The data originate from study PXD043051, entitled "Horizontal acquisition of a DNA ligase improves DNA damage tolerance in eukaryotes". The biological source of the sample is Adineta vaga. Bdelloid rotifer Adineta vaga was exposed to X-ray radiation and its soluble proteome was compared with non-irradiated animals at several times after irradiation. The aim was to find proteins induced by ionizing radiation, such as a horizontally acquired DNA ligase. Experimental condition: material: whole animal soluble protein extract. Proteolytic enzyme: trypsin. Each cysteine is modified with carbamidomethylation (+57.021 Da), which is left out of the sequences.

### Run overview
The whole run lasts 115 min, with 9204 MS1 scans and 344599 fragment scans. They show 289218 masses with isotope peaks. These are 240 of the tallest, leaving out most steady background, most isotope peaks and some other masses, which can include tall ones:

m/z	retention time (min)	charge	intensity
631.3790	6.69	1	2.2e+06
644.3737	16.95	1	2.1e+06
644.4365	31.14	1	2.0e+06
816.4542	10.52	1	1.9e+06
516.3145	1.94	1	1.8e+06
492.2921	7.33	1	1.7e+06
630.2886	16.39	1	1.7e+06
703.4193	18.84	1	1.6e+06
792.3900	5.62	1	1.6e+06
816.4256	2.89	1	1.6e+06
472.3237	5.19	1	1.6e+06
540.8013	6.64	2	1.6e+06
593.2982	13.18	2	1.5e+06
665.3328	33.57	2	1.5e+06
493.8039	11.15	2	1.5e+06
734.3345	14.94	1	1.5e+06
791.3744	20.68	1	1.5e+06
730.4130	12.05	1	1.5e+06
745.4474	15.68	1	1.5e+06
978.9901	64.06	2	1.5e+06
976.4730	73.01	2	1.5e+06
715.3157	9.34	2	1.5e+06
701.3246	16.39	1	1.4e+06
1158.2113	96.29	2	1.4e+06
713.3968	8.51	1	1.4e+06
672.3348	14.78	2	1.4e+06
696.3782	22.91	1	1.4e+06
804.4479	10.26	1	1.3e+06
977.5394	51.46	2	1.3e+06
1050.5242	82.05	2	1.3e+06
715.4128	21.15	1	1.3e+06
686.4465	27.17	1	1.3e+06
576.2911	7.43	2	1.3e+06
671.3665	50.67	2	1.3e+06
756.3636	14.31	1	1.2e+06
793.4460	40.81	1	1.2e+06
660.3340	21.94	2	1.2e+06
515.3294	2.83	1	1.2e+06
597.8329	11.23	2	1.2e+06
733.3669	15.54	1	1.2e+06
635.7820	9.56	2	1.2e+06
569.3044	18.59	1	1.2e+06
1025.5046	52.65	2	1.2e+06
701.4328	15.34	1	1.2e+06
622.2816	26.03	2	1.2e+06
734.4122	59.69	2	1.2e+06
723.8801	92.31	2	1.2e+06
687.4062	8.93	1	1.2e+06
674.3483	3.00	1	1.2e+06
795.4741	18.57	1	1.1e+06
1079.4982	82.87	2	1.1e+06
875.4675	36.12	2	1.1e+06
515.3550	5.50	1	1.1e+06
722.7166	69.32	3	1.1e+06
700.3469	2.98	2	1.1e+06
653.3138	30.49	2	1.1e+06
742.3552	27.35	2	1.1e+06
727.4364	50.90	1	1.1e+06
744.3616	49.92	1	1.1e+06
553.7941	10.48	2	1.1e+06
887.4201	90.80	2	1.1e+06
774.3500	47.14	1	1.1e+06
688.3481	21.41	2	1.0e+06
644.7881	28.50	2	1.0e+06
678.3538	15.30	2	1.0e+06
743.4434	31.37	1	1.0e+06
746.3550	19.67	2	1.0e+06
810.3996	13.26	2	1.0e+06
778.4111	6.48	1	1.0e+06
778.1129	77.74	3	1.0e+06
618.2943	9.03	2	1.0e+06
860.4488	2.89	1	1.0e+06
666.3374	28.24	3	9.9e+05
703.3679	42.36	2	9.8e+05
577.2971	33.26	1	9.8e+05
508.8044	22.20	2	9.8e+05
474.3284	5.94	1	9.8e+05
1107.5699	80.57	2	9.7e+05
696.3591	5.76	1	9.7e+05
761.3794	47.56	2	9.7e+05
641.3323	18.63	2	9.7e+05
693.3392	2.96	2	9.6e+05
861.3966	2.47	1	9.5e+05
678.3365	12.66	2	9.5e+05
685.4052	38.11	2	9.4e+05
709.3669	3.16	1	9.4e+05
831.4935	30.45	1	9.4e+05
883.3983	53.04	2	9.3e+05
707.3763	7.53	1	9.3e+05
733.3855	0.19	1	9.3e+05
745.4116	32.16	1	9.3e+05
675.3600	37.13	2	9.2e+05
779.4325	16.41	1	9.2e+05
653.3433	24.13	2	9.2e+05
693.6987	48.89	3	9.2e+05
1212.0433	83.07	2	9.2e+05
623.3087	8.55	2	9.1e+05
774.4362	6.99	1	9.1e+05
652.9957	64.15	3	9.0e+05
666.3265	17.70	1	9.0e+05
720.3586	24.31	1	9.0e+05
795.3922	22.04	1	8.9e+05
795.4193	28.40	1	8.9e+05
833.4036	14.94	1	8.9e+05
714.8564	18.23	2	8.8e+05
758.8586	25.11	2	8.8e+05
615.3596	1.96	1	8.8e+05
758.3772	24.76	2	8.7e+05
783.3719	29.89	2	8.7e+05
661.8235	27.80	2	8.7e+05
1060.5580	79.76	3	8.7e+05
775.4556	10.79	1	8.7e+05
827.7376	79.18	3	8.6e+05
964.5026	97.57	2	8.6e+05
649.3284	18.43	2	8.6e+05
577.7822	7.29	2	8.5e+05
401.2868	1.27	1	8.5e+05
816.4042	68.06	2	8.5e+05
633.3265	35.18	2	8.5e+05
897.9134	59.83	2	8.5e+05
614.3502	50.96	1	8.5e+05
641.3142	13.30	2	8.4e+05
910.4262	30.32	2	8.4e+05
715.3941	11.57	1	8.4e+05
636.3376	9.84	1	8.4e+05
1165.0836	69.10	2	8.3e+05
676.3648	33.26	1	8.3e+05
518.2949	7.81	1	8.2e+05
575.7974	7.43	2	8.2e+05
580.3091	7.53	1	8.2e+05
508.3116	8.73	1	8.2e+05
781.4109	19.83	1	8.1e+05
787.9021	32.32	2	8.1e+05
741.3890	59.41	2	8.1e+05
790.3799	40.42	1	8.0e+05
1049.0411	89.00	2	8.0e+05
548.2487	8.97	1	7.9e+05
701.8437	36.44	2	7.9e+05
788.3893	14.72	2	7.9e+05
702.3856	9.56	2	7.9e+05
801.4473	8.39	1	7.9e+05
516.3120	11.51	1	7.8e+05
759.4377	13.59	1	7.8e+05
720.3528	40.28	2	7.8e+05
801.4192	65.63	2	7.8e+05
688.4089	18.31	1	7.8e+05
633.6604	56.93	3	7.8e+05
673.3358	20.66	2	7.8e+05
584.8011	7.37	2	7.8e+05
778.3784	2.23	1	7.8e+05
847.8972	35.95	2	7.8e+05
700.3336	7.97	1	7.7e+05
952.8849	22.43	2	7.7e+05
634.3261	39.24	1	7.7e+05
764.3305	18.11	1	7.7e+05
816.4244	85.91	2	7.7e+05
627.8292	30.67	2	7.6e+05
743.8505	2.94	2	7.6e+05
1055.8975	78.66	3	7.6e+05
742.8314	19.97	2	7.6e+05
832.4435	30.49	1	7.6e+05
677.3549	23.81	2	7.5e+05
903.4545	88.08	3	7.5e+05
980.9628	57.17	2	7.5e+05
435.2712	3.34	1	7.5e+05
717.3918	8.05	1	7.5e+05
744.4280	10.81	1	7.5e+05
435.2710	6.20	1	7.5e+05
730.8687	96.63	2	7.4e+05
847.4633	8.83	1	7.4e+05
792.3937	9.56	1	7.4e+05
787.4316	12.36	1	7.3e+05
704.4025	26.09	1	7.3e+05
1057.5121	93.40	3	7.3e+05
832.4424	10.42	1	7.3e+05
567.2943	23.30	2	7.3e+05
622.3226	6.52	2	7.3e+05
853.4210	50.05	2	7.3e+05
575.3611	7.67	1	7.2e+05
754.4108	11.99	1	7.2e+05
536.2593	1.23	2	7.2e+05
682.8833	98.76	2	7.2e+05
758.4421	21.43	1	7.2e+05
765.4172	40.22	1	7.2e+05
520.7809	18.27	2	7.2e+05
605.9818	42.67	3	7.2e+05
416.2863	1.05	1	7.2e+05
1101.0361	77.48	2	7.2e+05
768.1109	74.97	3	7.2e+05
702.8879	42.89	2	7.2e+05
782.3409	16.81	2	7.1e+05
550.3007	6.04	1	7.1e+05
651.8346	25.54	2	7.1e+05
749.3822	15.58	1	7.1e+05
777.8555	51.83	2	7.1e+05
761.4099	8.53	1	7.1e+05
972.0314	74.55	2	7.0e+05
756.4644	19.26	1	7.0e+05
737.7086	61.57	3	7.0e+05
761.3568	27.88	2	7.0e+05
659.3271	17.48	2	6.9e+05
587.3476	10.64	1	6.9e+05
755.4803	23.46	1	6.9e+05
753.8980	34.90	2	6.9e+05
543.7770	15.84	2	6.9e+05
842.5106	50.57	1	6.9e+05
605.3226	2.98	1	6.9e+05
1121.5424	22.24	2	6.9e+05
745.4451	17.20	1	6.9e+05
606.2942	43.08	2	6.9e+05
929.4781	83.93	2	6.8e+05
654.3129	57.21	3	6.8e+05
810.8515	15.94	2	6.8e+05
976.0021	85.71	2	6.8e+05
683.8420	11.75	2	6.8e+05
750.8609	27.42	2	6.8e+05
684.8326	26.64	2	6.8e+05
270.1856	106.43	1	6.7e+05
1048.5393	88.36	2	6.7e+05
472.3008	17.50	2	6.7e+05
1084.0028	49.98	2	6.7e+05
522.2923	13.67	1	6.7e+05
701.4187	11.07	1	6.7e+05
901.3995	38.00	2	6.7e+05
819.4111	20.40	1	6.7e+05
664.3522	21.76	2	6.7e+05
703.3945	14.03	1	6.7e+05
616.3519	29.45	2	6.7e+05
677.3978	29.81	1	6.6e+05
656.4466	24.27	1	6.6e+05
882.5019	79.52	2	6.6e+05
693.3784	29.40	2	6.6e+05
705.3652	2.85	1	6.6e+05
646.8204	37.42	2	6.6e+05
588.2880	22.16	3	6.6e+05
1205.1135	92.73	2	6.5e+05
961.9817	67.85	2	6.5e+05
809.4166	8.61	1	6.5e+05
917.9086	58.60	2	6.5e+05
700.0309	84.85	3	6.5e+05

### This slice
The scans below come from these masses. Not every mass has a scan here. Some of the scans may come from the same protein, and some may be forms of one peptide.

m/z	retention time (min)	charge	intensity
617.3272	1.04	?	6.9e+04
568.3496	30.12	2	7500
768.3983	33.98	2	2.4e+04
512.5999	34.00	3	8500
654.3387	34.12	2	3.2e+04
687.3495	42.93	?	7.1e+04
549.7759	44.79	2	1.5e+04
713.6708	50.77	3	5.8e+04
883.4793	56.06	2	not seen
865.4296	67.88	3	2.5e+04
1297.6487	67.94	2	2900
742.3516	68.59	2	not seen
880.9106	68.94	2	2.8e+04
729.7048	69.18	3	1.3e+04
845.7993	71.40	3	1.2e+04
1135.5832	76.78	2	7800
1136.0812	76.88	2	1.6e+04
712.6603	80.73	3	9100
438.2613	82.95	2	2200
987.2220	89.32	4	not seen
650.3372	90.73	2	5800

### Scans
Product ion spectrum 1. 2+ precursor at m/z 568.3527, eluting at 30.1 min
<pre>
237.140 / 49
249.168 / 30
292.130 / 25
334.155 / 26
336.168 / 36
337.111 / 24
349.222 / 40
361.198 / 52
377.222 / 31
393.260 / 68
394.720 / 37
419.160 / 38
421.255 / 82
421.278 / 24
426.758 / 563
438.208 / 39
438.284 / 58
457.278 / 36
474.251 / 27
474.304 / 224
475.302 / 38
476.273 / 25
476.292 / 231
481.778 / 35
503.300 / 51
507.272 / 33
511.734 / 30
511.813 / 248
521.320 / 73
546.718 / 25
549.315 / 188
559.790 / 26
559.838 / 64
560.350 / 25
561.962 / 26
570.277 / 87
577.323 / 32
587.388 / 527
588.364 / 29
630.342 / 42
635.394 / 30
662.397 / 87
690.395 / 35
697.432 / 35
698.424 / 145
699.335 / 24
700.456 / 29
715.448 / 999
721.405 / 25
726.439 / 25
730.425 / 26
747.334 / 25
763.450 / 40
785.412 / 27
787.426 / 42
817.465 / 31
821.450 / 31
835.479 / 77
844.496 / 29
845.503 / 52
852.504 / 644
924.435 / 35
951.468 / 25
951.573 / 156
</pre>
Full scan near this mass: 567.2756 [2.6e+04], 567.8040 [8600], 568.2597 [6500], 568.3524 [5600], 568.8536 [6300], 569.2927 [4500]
Best match: LAVHQLTVVR
How sure: 99%
Fragment assignments:
y6-H2O++	349.222
a4	393.260
b4	421.255
y7++	426.758
y4-NH3	457.278
y4	474.304
y8++	476.292
y9-NH3++	503.300
y9++	511.813
a5	521.320
b5	549.315
precursor-NH3++	559.838
y5	587.388
b6	662.397
y6-H2O	697.432
y6-NH3	698.424
y6	715.448
b7	763.450
y7-NH3	835.479
b8-H2O	844.496
b8-NH3	845.503
y7	852.504
y8	951.573

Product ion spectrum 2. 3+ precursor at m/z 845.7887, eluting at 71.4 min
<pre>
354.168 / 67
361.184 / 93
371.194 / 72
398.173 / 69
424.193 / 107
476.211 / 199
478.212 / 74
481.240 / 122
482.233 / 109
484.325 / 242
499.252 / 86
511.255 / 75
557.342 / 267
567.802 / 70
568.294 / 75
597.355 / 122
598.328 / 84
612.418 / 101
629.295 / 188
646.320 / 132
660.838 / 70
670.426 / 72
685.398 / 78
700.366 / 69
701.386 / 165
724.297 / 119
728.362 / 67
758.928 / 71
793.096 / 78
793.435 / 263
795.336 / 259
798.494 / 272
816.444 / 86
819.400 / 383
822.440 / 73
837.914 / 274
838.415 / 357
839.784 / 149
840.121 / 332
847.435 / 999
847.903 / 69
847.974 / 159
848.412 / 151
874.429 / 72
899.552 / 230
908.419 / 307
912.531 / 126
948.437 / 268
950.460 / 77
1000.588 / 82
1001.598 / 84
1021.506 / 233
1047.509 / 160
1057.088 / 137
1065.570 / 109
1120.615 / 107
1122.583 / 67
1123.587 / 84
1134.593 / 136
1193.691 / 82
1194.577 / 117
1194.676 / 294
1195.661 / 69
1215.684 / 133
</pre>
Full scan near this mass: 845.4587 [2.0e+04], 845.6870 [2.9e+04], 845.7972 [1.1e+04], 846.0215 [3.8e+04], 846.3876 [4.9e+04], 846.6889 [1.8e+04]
Best match: ASHQNDAAIILWNTTTWKPIVR
How sure: 99%
Fragment assignments:
int DAAI	371.194
b8++	398.173
b4	424.193
y4	484.325
b10++	511.255
b11++	567.802
y5	612.418
b12++	660.838
y11++	701.386
b7	724.297
y20+++	793.096
b8	795.336
y6	798.494
precursor-H2O+++	839.784
precursor-NH3+++	840.121
y7	899.552
b9	908.419
y8	1000.588
y8 isotope	1001.598
b10	1021.506
y19++	1120.615
b20-H2O++	1122.583
b11	1134.593
y10	1215.684

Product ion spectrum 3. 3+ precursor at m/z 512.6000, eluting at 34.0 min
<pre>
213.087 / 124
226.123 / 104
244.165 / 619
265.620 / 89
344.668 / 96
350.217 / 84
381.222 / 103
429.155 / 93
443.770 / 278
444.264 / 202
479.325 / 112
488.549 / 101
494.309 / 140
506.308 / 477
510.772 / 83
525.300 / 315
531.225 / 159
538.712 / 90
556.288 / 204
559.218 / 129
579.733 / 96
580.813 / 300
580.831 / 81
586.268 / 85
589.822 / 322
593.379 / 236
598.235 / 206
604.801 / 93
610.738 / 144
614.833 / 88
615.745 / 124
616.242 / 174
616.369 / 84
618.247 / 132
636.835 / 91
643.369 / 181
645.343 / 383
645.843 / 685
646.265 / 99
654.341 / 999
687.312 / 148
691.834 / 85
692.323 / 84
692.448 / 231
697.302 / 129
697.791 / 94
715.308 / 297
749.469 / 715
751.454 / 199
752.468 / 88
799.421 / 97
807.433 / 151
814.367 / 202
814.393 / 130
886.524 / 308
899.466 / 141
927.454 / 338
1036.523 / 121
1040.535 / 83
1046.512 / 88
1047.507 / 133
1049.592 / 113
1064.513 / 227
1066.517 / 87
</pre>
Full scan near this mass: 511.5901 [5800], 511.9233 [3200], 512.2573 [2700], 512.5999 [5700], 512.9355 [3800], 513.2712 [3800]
Best match: DLEEYHGVVLHPK
How sure: 99%
Fragment assignments:
y2	244.165
int VLH	350.217
y3	381.222
y8++	443.770
y4	494.309
y9++	525.300
int EEYH	559.218
y10-H2O++	580.813
y10++	589.822
y5	593.379
y11-H2O++	645.343
y11++	654.341
y6	692.448
y7	749.469
y8	886.524
y9	1049.592

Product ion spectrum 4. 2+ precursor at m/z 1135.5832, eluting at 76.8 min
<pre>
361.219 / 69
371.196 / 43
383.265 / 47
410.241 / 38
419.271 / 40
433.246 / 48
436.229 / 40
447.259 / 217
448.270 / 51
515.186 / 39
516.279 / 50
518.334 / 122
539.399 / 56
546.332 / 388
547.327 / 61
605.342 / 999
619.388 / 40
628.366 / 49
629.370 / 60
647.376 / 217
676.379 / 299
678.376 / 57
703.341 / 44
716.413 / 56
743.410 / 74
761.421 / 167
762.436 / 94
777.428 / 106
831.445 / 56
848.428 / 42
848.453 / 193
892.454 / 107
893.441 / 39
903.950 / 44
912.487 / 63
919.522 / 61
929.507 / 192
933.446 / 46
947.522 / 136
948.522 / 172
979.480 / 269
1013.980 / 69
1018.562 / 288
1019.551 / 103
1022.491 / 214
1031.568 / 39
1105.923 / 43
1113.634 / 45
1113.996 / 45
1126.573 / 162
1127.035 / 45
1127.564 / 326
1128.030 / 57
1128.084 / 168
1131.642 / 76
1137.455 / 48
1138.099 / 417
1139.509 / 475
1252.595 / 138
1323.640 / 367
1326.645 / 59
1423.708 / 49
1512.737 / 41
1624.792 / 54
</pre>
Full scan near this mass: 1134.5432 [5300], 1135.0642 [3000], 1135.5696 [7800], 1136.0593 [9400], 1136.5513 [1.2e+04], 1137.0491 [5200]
Best match: LIYGVTNSVALCSN[Deamidated]TAPFSVR
How sure: 99%
Fragment assignments:
y3	361.219
int IYGV	433.246
b4	447.259
a5	518.334
b5	546.332
y5	605.342
b6-H2O	629.370
b6	647.376
y6	676.379
y13-NH3++	703.341
b7-H2O	743.410
b7	761.421
y7	777.428
b8	848.453
y8	892.454
a9	919.522
b9-H2O	929.507
b9	947.522
y9	979.480
y19-NH3++	1013.980
b10	1018.562
y19++	1022.491
b11-H2O	1113.634
precursor-H2O++	1126.573
b11	1131.642
y10	1139.509
y11	1252.595
y12	1323.640

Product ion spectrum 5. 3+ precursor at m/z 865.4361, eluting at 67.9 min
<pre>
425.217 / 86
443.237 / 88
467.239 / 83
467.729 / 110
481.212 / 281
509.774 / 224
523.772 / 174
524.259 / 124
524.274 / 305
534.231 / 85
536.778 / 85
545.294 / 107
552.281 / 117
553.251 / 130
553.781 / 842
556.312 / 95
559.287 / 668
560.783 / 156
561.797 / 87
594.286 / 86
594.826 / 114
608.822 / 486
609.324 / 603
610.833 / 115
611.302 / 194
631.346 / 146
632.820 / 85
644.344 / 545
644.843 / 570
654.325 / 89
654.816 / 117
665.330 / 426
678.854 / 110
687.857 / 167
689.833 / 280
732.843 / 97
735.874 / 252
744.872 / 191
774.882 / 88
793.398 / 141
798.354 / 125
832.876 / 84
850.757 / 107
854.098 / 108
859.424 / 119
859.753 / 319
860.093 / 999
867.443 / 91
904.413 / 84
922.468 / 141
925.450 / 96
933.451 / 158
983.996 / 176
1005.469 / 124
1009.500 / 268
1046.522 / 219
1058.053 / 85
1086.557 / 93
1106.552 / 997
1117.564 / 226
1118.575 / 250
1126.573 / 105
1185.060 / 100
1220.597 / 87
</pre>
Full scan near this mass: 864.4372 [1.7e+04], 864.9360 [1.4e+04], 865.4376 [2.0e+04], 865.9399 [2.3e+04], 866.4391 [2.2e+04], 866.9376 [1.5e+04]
Best match: LYGHGYEIIAVASNPSGSIIASSCK
How sure: 90%
Fragment assignments:
y4	481.212
b9++	523.772
y5-H2O	534.231
y11++	553.781
b10++	559.287
b11++	608.822
b11++ isotope	609.324
b12++	644.344
b12++ isotope	644.843
y13++	654.325
y6	665.330
b13-H2O++	678.854
b13++	687.857
y14++	689.833
b14-H2O++	735.874
b14++	744.872
y16++	774.882
b15++	793.398
precursor-H2O+++	859.424
precursor-NH3+++	859.753
y9	922.468
b8	933.451
y10	1009.500
b9	1046.522
y11	1106.552
b10	1117.564
b10 isotope	1118.575
y12	1220.597

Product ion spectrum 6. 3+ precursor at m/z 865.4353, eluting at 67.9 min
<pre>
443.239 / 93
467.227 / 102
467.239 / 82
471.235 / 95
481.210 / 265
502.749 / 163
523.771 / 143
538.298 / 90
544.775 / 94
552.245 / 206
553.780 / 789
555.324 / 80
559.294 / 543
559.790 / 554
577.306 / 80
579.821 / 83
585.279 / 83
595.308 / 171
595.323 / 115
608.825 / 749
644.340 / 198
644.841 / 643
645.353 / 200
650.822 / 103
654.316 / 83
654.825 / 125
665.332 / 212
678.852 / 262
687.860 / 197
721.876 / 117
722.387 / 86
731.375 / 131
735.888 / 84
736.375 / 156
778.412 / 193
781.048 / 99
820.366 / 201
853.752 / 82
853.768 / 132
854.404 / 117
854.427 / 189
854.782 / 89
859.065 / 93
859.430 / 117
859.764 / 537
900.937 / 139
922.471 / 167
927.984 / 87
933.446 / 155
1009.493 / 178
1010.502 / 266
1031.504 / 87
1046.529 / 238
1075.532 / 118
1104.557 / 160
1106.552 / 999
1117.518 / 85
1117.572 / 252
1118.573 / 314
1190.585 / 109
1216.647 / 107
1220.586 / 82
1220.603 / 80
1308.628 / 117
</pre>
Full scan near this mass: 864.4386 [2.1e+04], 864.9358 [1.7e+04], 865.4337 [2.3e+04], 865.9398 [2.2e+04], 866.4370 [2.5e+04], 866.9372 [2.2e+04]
The same precursor as scan 5 and at about the same time. The peaks in common include scan 5's y4, y6, y9, y10, y11, y11++, y12 and y13++.
Best match: LYGHGYEIIAVASNPSGSIIASSCK
How sure: 99%
Fragment assignments:
a4	443.239
b8++	467.227
b4	471.235
y4	481.210
b9++	523.771
y11-H2O++	544.775
y5	552.245
y11++	553.780
b10++	559.294
b11++	608.825
b12++	644.340
y13++	654.316
y6	665.332
b13-H2O++	678.852
b13++	687.860
b14-NH3++	736.375
y7	778.412
b7	820.366
precursor-H2O+++	859.430
precursor-NH3+++	859.764
y9	922.471
b8	933.446
y10	1009.493
b9	1046.529
y11	1106.552
b10	1117.572
b10 isotope	1118.573
b11	1216.647
y12	1220.586

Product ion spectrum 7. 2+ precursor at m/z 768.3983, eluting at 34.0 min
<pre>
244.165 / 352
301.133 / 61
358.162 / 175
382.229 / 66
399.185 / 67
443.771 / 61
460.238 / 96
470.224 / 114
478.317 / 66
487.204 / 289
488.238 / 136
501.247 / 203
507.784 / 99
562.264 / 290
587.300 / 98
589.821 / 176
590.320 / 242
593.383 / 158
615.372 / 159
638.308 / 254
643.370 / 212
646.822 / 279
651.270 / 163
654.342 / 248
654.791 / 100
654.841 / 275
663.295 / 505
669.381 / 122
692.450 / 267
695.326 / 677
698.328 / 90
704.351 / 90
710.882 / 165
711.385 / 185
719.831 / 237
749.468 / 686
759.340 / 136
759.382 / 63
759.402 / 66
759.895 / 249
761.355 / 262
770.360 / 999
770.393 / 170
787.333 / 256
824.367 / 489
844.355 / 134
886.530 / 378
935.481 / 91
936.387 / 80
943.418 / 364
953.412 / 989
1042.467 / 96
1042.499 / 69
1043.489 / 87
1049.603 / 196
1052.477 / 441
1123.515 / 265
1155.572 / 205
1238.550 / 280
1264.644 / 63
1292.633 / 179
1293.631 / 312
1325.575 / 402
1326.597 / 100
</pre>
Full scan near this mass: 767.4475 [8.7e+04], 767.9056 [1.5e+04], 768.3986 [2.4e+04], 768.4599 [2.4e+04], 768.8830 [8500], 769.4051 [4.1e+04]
The same neutral mass as scan 3, at another charge and at about the same time. Recurring here: that scan's y5, y6, y7, y8, y8++, y9, y10++ and y11++.
Best match: DLEEYHGVVLHPK
How sure: 99%
Fragment assignments:
y2	244.165
b3	358.162
y8++	443.771
b4	487.204
y10++	589.821
y10++ isotope	590.320
y5	593.383
b11++	646.822
y11++	654.342
y11++ isotope	654.841
y6	692.450
y12++	710.882
y12++ isotope	711.385
y7	749.468
precursor-H2O++	759.382
precursor-NH3++	759.895
b6	787.333
b7	844.355
y8	886.530
b8	943.418
b9	1042.499
y9	1049.603
b10	1155.572
a11	1264.644
b11	1292.633

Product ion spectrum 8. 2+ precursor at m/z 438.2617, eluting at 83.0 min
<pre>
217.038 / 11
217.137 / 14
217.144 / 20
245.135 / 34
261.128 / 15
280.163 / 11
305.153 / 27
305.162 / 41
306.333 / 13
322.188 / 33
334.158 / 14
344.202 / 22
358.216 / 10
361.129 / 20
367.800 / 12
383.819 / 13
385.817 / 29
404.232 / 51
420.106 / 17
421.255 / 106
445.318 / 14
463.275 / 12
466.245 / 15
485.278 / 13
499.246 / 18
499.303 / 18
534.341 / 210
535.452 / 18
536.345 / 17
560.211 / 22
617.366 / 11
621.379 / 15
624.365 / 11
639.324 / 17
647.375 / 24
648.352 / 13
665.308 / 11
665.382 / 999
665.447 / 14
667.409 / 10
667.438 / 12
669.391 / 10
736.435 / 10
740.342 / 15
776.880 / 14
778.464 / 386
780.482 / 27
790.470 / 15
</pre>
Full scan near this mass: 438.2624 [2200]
Best match: LMLPVFR
How sure: 90%
Fragment assignments:
a2	217.137
b2	245.135
y2-NH3	305.162
y2	322.188
b3	358.216
y3-NH3	404.232
y3	421.255

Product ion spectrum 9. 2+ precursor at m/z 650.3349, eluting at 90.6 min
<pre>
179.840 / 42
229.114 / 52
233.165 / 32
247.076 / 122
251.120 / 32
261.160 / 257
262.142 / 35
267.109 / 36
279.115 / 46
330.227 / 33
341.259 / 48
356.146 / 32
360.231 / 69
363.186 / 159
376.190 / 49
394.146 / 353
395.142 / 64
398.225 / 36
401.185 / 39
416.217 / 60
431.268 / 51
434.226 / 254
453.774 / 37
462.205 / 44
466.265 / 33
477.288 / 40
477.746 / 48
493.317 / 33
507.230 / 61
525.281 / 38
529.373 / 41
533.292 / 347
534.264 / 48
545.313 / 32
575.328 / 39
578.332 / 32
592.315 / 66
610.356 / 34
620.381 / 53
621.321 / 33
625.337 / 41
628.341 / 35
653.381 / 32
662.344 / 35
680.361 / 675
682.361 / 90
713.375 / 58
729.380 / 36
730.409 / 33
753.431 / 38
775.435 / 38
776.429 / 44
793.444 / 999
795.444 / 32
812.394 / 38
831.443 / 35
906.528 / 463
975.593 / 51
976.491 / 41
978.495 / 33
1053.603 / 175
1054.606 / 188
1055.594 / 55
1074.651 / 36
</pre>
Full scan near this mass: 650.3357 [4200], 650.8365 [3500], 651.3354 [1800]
Best match: DMFLLFVATDK
How sure: 99%
Fragment assignments:
int FL-CO	233.165
b2	247.076
int FL	261.160
y2	262.142
int MF	279.115
int LFV	360.231
y3	363.186
b3	394.146
y4-H2O	416.217
int LFVA	431.268
y4	434.226
y8++	453.774
b4	507.230
y5	533.292
y6-H2O	662.344
y6	680.361
y7-H2O	775.435
y7-NH3	776.429
y7	793.444
y8	906.528
y9	1053.603
y9 isotope	1054.606

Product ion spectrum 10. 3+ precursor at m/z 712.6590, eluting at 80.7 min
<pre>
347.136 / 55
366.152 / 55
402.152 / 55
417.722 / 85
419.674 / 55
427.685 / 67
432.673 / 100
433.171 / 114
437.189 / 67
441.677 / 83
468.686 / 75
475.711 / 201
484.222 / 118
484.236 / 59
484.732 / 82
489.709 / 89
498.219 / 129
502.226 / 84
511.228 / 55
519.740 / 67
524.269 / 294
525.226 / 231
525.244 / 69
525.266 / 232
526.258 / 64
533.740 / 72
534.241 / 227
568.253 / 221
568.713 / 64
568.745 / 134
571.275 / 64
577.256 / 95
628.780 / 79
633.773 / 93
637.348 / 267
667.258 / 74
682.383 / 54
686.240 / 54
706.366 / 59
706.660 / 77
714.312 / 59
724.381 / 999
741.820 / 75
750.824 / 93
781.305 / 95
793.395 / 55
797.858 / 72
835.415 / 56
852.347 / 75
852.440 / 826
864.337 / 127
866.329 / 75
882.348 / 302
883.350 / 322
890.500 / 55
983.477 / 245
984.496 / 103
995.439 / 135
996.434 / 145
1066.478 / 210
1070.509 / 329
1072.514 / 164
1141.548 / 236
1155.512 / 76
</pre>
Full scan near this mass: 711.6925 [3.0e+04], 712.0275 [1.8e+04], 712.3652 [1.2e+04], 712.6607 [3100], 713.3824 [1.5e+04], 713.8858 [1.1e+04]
Best match: GNHGWDNTLASMQAIFM[Oxidation]AR
How sure: 98%
Fragment assignments:
int SMQ	347.136
b4	366.152
b8-H2O++	432.673
b8-NH3++	433.171
b8++	441.677
b9-NH3++	489.709
b9++	498.219
b10-NH3++	525.226
b10++	533.740
b11-H2O++	568.253
b11-NH3++	568.745
y10++	571.275
b11++	577.256
b12-H2O++	633.773
b6	667.258
precursor-H2O+++	706.660
y6	724.381
b7	781.305
y7-NH3	835.415
y7	852.440
b8-H2O	864.337
b8	882.348
b8 isotope	883.350
y8	983.477
b9	995.439
b9 isotope	996.434
b10	1066.478
y9	1070.509
y10	1141.548

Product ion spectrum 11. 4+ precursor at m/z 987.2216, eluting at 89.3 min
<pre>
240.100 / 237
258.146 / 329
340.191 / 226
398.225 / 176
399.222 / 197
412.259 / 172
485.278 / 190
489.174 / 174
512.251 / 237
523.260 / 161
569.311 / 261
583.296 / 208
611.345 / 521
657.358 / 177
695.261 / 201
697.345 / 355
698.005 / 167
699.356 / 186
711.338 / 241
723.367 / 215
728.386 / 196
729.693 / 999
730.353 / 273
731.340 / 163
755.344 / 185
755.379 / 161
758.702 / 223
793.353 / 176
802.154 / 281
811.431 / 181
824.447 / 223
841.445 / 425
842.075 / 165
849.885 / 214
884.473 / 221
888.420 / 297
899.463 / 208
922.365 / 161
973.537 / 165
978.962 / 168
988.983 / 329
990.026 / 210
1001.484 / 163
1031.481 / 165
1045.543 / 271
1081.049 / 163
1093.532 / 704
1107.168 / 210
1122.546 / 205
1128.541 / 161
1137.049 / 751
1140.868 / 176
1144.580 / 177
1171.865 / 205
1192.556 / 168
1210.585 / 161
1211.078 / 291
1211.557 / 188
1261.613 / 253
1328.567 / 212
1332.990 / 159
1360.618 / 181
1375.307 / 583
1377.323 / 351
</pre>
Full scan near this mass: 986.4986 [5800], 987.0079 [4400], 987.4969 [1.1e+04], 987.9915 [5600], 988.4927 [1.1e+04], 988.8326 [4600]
Best match: no reliable match

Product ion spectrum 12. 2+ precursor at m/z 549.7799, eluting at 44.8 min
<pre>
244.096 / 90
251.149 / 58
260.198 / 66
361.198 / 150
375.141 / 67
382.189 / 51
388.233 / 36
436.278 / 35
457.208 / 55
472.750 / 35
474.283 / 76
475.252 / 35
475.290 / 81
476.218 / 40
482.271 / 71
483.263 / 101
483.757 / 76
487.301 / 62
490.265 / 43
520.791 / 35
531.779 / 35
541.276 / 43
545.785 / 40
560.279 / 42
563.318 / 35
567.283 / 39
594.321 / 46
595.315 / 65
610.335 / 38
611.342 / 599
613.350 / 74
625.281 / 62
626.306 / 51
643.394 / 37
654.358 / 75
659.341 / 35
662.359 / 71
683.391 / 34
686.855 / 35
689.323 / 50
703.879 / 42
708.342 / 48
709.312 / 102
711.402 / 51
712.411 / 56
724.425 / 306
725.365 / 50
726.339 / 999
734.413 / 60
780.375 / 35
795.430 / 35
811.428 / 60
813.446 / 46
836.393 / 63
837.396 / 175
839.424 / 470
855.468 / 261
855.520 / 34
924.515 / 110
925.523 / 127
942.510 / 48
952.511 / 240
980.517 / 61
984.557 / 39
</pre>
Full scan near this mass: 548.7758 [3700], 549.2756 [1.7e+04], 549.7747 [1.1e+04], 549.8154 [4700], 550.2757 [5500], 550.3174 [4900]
Best match: DQMIHIWR
How sure: 80%
Fragment assignments:
b2	244.096
y2	361.198
int MIH	382.189
y3	474.283
y7-NH3++	483.757
y4-NH3	594.321
y4	611.342
b5	625.281
y5	724.425
y6	855.468

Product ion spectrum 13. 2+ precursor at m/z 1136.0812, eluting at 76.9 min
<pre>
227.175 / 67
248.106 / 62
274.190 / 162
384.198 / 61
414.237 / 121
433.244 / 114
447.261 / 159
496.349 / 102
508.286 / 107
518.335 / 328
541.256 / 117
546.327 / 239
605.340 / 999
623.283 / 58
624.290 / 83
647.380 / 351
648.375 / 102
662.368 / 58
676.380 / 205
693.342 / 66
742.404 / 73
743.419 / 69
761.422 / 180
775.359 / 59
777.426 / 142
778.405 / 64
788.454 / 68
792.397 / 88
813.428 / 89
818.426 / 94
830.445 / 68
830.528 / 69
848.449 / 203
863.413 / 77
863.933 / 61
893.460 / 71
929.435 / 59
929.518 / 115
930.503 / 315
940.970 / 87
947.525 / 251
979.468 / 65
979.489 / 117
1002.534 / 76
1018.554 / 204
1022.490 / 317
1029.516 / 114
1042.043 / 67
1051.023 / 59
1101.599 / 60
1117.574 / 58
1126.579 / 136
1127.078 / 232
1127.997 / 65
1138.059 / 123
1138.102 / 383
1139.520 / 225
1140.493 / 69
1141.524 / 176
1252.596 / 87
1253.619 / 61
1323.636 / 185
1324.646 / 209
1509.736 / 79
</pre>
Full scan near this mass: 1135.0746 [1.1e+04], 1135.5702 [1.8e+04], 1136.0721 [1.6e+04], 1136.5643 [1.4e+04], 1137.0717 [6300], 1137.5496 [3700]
Best match: LIYGVTNSVALCSN[Deamidated]TAPFSVR as its M+1 isotope
How sure: 90%
Fragment assignments:
b2	227.175
y2	274.190
int IYGV	433.244
b4	447.261
y4	508.286
a5	518.335
b5	546.327
y5	605.340
b6	647.380
y6	676.380
b7-H2O	743.419
b7	761.422
y7	777.426
b8-H2O	830.445
b8	848.449
b9-H2O	929.518
b9-NH3	930.503
y18++	940.970
b9	947.525
y9	979.489
b10	1018.554
y19++	1022.490
precursor-H2O++	1126.579
precursor-NH3++	1127.078
y10	1139.520
y11	1252.596
y12	1323.636
y12 isotope	1324.646
y14	1509.736

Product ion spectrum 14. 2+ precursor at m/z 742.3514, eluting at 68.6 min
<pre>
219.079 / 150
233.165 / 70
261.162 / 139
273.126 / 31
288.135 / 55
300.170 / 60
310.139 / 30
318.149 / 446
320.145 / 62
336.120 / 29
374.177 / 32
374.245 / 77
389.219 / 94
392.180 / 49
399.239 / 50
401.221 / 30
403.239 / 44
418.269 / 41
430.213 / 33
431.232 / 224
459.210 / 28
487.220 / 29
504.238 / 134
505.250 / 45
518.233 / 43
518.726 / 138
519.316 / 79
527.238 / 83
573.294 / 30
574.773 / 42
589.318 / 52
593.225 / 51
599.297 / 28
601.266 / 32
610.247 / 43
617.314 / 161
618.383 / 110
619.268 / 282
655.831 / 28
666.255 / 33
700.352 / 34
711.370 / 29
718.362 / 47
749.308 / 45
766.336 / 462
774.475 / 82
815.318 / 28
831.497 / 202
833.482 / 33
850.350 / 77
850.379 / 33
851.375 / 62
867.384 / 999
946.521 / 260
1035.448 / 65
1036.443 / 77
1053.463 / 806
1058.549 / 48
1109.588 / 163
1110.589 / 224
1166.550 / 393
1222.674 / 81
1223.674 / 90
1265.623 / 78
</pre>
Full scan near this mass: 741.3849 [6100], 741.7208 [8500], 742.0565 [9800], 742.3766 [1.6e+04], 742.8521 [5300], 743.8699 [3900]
Best match: SMVLWTFDDNQK
How sure: 99%
Fragment assignments:
b2	219.079
int WT	288.135
int LW	300.170
b3	318.149
y3	389.219
int VLW	399.239
int LWT	401.221
a4	403.239
b4	431.232
y4-NH3	487.220
y4	504.238
y8-H2O++	518.233
y8-NH3++	518.726
y8++	527.238
y9-H2O++	574.773
a5	589.318
b5-H2O	599.297
y5-H2O	601.266
b5	617.314
y5	619.268
b6-H2O	700.352
b6	718.362
y6-NH3	749.308
y6	766.336
y7-NH3	850.350
y7	867.384
y8-H2O	1035.448
y8-NH3	1036.443
y8	1053.463
y9	1166.550
y10	1265.623

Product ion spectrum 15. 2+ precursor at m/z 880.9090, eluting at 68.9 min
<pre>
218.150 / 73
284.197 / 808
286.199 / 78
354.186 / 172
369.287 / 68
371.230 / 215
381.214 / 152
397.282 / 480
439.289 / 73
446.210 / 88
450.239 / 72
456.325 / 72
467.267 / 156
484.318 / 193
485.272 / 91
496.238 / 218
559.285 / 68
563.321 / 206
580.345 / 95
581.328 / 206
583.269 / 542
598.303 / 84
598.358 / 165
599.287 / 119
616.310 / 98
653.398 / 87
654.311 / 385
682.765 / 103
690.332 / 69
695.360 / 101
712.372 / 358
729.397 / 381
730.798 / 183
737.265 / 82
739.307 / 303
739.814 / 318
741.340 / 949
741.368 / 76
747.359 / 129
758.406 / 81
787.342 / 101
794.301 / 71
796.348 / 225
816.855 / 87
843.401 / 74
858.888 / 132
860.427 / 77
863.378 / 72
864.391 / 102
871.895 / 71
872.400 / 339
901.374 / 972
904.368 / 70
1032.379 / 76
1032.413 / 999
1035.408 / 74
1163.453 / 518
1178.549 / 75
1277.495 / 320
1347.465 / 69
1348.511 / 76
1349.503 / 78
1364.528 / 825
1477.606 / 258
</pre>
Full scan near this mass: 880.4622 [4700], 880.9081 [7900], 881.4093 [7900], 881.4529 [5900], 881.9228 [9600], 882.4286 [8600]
Best match: unknown

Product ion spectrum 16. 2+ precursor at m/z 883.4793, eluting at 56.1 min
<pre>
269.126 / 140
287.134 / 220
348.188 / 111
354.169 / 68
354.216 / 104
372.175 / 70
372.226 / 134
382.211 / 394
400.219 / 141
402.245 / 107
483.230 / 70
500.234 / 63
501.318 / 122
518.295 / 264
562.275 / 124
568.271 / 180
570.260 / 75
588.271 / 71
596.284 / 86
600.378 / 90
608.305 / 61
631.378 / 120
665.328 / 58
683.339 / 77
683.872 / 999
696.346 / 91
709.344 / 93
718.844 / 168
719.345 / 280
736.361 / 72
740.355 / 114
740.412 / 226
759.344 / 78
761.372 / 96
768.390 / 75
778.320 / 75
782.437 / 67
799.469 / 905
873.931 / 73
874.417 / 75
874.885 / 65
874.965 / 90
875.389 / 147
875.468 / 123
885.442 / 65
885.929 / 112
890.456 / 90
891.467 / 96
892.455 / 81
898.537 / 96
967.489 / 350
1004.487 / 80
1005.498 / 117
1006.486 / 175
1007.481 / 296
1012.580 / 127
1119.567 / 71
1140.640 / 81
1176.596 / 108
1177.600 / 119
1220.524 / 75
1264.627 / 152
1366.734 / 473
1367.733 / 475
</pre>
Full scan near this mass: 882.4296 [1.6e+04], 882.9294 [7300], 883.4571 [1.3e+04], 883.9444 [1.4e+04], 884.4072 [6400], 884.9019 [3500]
Best match: AQSLPEGANVPALGLSNK
How sure: 99%
Fragment assignments:
b3-H2O	269.126
b3	287.134
y3	348.188
a4	372.226
b4-H2O	382.211
b4	400.219
y5	518.295
int PEGANV	568.271
b6-H2O	608.305
y6	631.378
b7-H2O	665.328
b7	683.339
y14++	683.872
b8-H2O	736.361
y15++	740.412
y8-NH3	782.437
y8	799.469
precursor-NH3++	874.965
precursor-NH3++ isotope	875.468
y9	898.537
b10	967.489
y10	1012.580
y12	1140.640
y14	1366.734
y14 isotope	1367.733

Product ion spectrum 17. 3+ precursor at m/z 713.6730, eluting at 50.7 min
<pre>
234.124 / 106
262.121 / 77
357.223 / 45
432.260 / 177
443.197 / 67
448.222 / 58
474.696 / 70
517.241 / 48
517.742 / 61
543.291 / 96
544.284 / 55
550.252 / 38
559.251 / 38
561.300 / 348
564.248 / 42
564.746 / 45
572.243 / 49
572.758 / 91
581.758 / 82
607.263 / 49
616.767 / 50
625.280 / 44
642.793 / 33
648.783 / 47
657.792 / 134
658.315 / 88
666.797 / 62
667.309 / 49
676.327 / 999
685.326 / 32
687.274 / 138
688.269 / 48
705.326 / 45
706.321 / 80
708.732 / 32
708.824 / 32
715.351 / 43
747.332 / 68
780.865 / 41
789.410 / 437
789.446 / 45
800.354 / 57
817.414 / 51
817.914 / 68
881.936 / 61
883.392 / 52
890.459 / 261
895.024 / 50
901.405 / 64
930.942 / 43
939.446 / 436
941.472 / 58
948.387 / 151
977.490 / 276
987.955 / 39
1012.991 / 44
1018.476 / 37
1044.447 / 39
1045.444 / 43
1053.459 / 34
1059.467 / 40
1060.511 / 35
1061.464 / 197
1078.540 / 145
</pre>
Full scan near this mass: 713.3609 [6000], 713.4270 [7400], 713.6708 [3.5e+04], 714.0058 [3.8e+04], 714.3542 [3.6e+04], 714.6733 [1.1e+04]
Best match: unassigned

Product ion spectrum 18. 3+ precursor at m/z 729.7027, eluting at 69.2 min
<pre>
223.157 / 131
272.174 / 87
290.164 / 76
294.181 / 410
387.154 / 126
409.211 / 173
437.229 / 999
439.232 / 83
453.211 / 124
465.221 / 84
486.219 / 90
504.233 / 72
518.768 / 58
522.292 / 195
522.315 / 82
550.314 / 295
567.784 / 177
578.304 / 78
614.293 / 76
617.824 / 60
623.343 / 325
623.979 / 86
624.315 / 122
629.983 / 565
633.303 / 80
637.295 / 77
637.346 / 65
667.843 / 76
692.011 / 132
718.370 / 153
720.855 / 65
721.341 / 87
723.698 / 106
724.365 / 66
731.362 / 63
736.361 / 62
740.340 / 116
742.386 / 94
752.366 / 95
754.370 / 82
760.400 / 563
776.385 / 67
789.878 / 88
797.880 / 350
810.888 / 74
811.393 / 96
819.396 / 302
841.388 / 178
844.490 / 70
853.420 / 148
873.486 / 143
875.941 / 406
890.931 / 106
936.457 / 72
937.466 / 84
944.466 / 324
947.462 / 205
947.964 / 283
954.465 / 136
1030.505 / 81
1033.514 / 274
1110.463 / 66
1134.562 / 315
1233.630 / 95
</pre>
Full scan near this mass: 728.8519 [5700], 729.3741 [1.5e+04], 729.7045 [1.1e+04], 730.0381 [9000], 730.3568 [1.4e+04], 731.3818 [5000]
Best match: IWRIN[Ammonia-loss]NTTATCLHTIDFK
How sure: 35%
Alternative assignments: IWRINN[Ammonia-loss]TTATCLHTIDFK [35%]
The site of the modification is ambiguous.
Fragment assignments for the leading candidate:
a2	272.174
y2	294.181
y3	409.211
b9-NH3++	518.768
y4	522.292
y9++	567.784
y5	623.343
y16+++	629.983
y17+++	692.011
precursor-H2O+++	723.698
y6-H2O	742.386
y13-H2O++	752.366
y6	760.400
y7	873.486
y16++	944.466
b16++	947.462
b16++ isotope	947.964
y8	1033.514
y9	1134.562

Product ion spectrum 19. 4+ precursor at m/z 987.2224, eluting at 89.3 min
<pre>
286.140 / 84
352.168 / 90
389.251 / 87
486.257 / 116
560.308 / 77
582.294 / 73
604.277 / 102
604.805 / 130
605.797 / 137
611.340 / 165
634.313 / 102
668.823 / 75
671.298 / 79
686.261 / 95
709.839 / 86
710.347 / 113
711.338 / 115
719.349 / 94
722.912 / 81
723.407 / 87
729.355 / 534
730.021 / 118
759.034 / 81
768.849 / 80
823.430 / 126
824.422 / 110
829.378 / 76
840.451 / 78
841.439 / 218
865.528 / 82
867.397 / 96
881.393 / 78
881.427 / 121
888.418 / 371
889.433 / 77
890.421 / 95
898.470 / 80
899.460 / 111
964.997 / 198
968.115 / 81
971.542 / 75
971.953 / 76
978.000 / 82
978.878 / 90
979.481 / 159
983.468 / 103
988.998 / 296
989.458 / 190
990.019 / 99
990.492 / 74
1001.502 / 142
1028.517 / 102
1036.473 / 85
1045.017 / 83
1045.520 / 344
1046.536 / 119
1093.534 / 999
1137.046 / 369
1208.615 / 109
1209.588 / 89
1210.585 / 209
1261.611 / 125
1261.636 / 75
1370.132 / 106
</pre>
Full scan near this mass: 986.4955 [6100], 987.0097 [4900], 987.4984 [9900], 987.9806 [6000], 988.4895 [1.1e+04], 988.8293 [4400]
Best match: no reliable match

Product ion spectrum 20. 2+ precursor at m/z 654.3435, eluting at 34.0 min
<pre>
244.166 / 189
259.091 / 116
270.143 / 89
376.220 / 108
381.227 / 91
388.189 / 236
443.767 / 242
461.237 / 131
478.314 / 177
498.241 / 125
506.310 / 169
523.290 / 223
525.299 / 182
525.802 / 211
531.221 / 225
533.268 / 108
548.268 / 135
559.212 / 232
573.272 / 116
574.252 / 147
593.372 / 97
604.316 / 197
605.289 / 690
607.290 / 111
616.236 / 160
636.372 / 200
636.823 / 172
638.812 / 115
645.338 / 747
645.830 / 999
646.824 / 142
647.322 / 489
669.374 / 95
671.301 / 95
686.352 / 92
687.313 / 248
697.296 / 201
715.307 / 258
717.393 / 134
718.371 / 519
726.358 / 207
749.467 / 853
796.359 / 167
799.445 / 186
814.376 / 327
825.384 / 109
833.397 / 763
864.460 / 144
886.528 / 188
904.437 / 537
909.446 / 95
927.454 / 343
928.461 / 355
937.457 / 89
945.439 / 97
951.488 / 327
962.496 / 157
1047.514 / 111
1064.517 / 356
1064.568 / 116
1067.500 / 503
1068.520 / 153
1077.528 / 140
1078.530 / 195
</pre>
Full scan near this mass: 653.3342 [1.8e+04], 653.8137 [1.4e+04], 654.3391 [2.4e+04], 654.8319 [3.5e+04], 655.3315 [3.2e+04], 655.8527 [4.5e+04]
Against scan 3, this peptide measures about 228.11 Da lighter. The peaks in common include scan 3's y2, y3, y5, y7, y8, y8++ and y9++.
Best match: EEYHGVVLHPK
How sure: 99%
Fragment assignments:
y2	244.166
b2	259.091
y3	381.227
y8++	443.767
y9++	525.299
y9++ isotope	525.802
a4	531.221
b4	559.212
y5	593.372
b5	616.236
precursor-H2O++	645.338
precursor-NH3++	645.830
a6	687.313
b6-H2O	697.296
b6	715.307
y7	749.467
b7-H2O	796.359
b7	814.376
y8	886.528
b8-H2O	909.446
b8	927.454
b8 isotope	928.461
b9	1064.517

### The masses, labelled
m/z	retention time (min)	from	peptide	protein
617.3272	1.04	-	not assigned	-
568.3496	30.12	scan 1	LAVHQLTVVR	Elongator complex protein 2 (A0A815A8B9)
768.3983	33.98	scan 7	DLEEYHGVVLHPK	Uncharacterized protein (A0A813URA9)
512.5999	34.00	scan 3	DLEEYHGVVLHPK	Uncharacterized protein (A0A813URA9)
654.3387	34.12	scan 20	EEYHGVVLHPK	Uncharacterized protein (A0A813URA9)
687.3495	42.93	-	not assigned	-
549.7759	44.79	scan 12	DQMIHIWR (uncertain)	Elongator complex protein 2 (A0A815A8B9), if the peptide is right
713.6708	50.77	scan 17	not assigned	-
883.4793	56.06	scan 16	AQSLPEGANVPALGLSNK	a variant or close relative of Elongator complex protein 2 (A0A815A8B9)
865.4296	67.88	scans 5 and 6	LYGHGYEIIAVASNPSGSIIASSCK	Elongator complex protein 2 (A0A815A8B9)
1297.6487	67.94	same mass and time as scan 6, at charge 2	LYGHGYEIIAVASNPSGSIIASSCK	Elongator complex protein 2 (A0A815A8B9)
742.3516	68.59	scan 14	SMVLWTFDDNQK	Elongator complex protein 2 (A0A815A8B9)
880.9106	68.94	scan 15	not assigned	-
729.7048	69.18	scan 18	IWRIN[Ammonia-loss]NTTATCLHTIDFK (only a guess)	Elongator complex protein 2 (A0A815A8B9), if the peptide is right
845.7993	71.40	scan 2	ASHQNDAAIILWNTTTWKPIVR	a variant or close relative of Elongator complex protein 2 (A0A815A8B9)
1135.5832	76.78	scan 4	LIYGVTNSVALCSN[Deamidated]TAPFSVR	a variant or close relative of Elongator complex protein 2 (A0A815A8B9)
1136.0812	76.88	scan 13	LIYGVTNSVALCSN[Deamidated]TAPFSVR as its M+1 isotope	a variant or close relative of Elongator complex protein 2 (A0A815A8B9)
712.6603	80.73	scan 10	GNHGWDNTLASMQAIFM[Oxidation]AR	Uncharacterized protein (A0A818MSR9)
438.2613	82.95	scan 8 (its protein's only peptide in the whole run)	LMLPVFR	Cytochrome P450 (A0A818K919) (rests on one peptide)
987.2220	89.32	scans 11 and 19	not assigned	-
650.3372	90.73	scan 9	DMFLLFVATDK	Elongator complex protein 2 (A0A815A8B9)

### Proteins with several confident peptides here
- Scans 1, 2, 4, 5, 6, 9, 13, 14 and 16: 7 peptides of Elongator complex protein 2 (IZO911_LOCUS31464, A0A815A8B9, Adineta steineri) or of its close relatives. Scans 12 and 18 may belong here too.
- Scans 3, 7 and 20: 2 peptides of Uncharacterized protein (VCS650_LOCUS5392, A0A813URA9, Adineta steineri). These scans cover residues 435-447 of its 522 residues.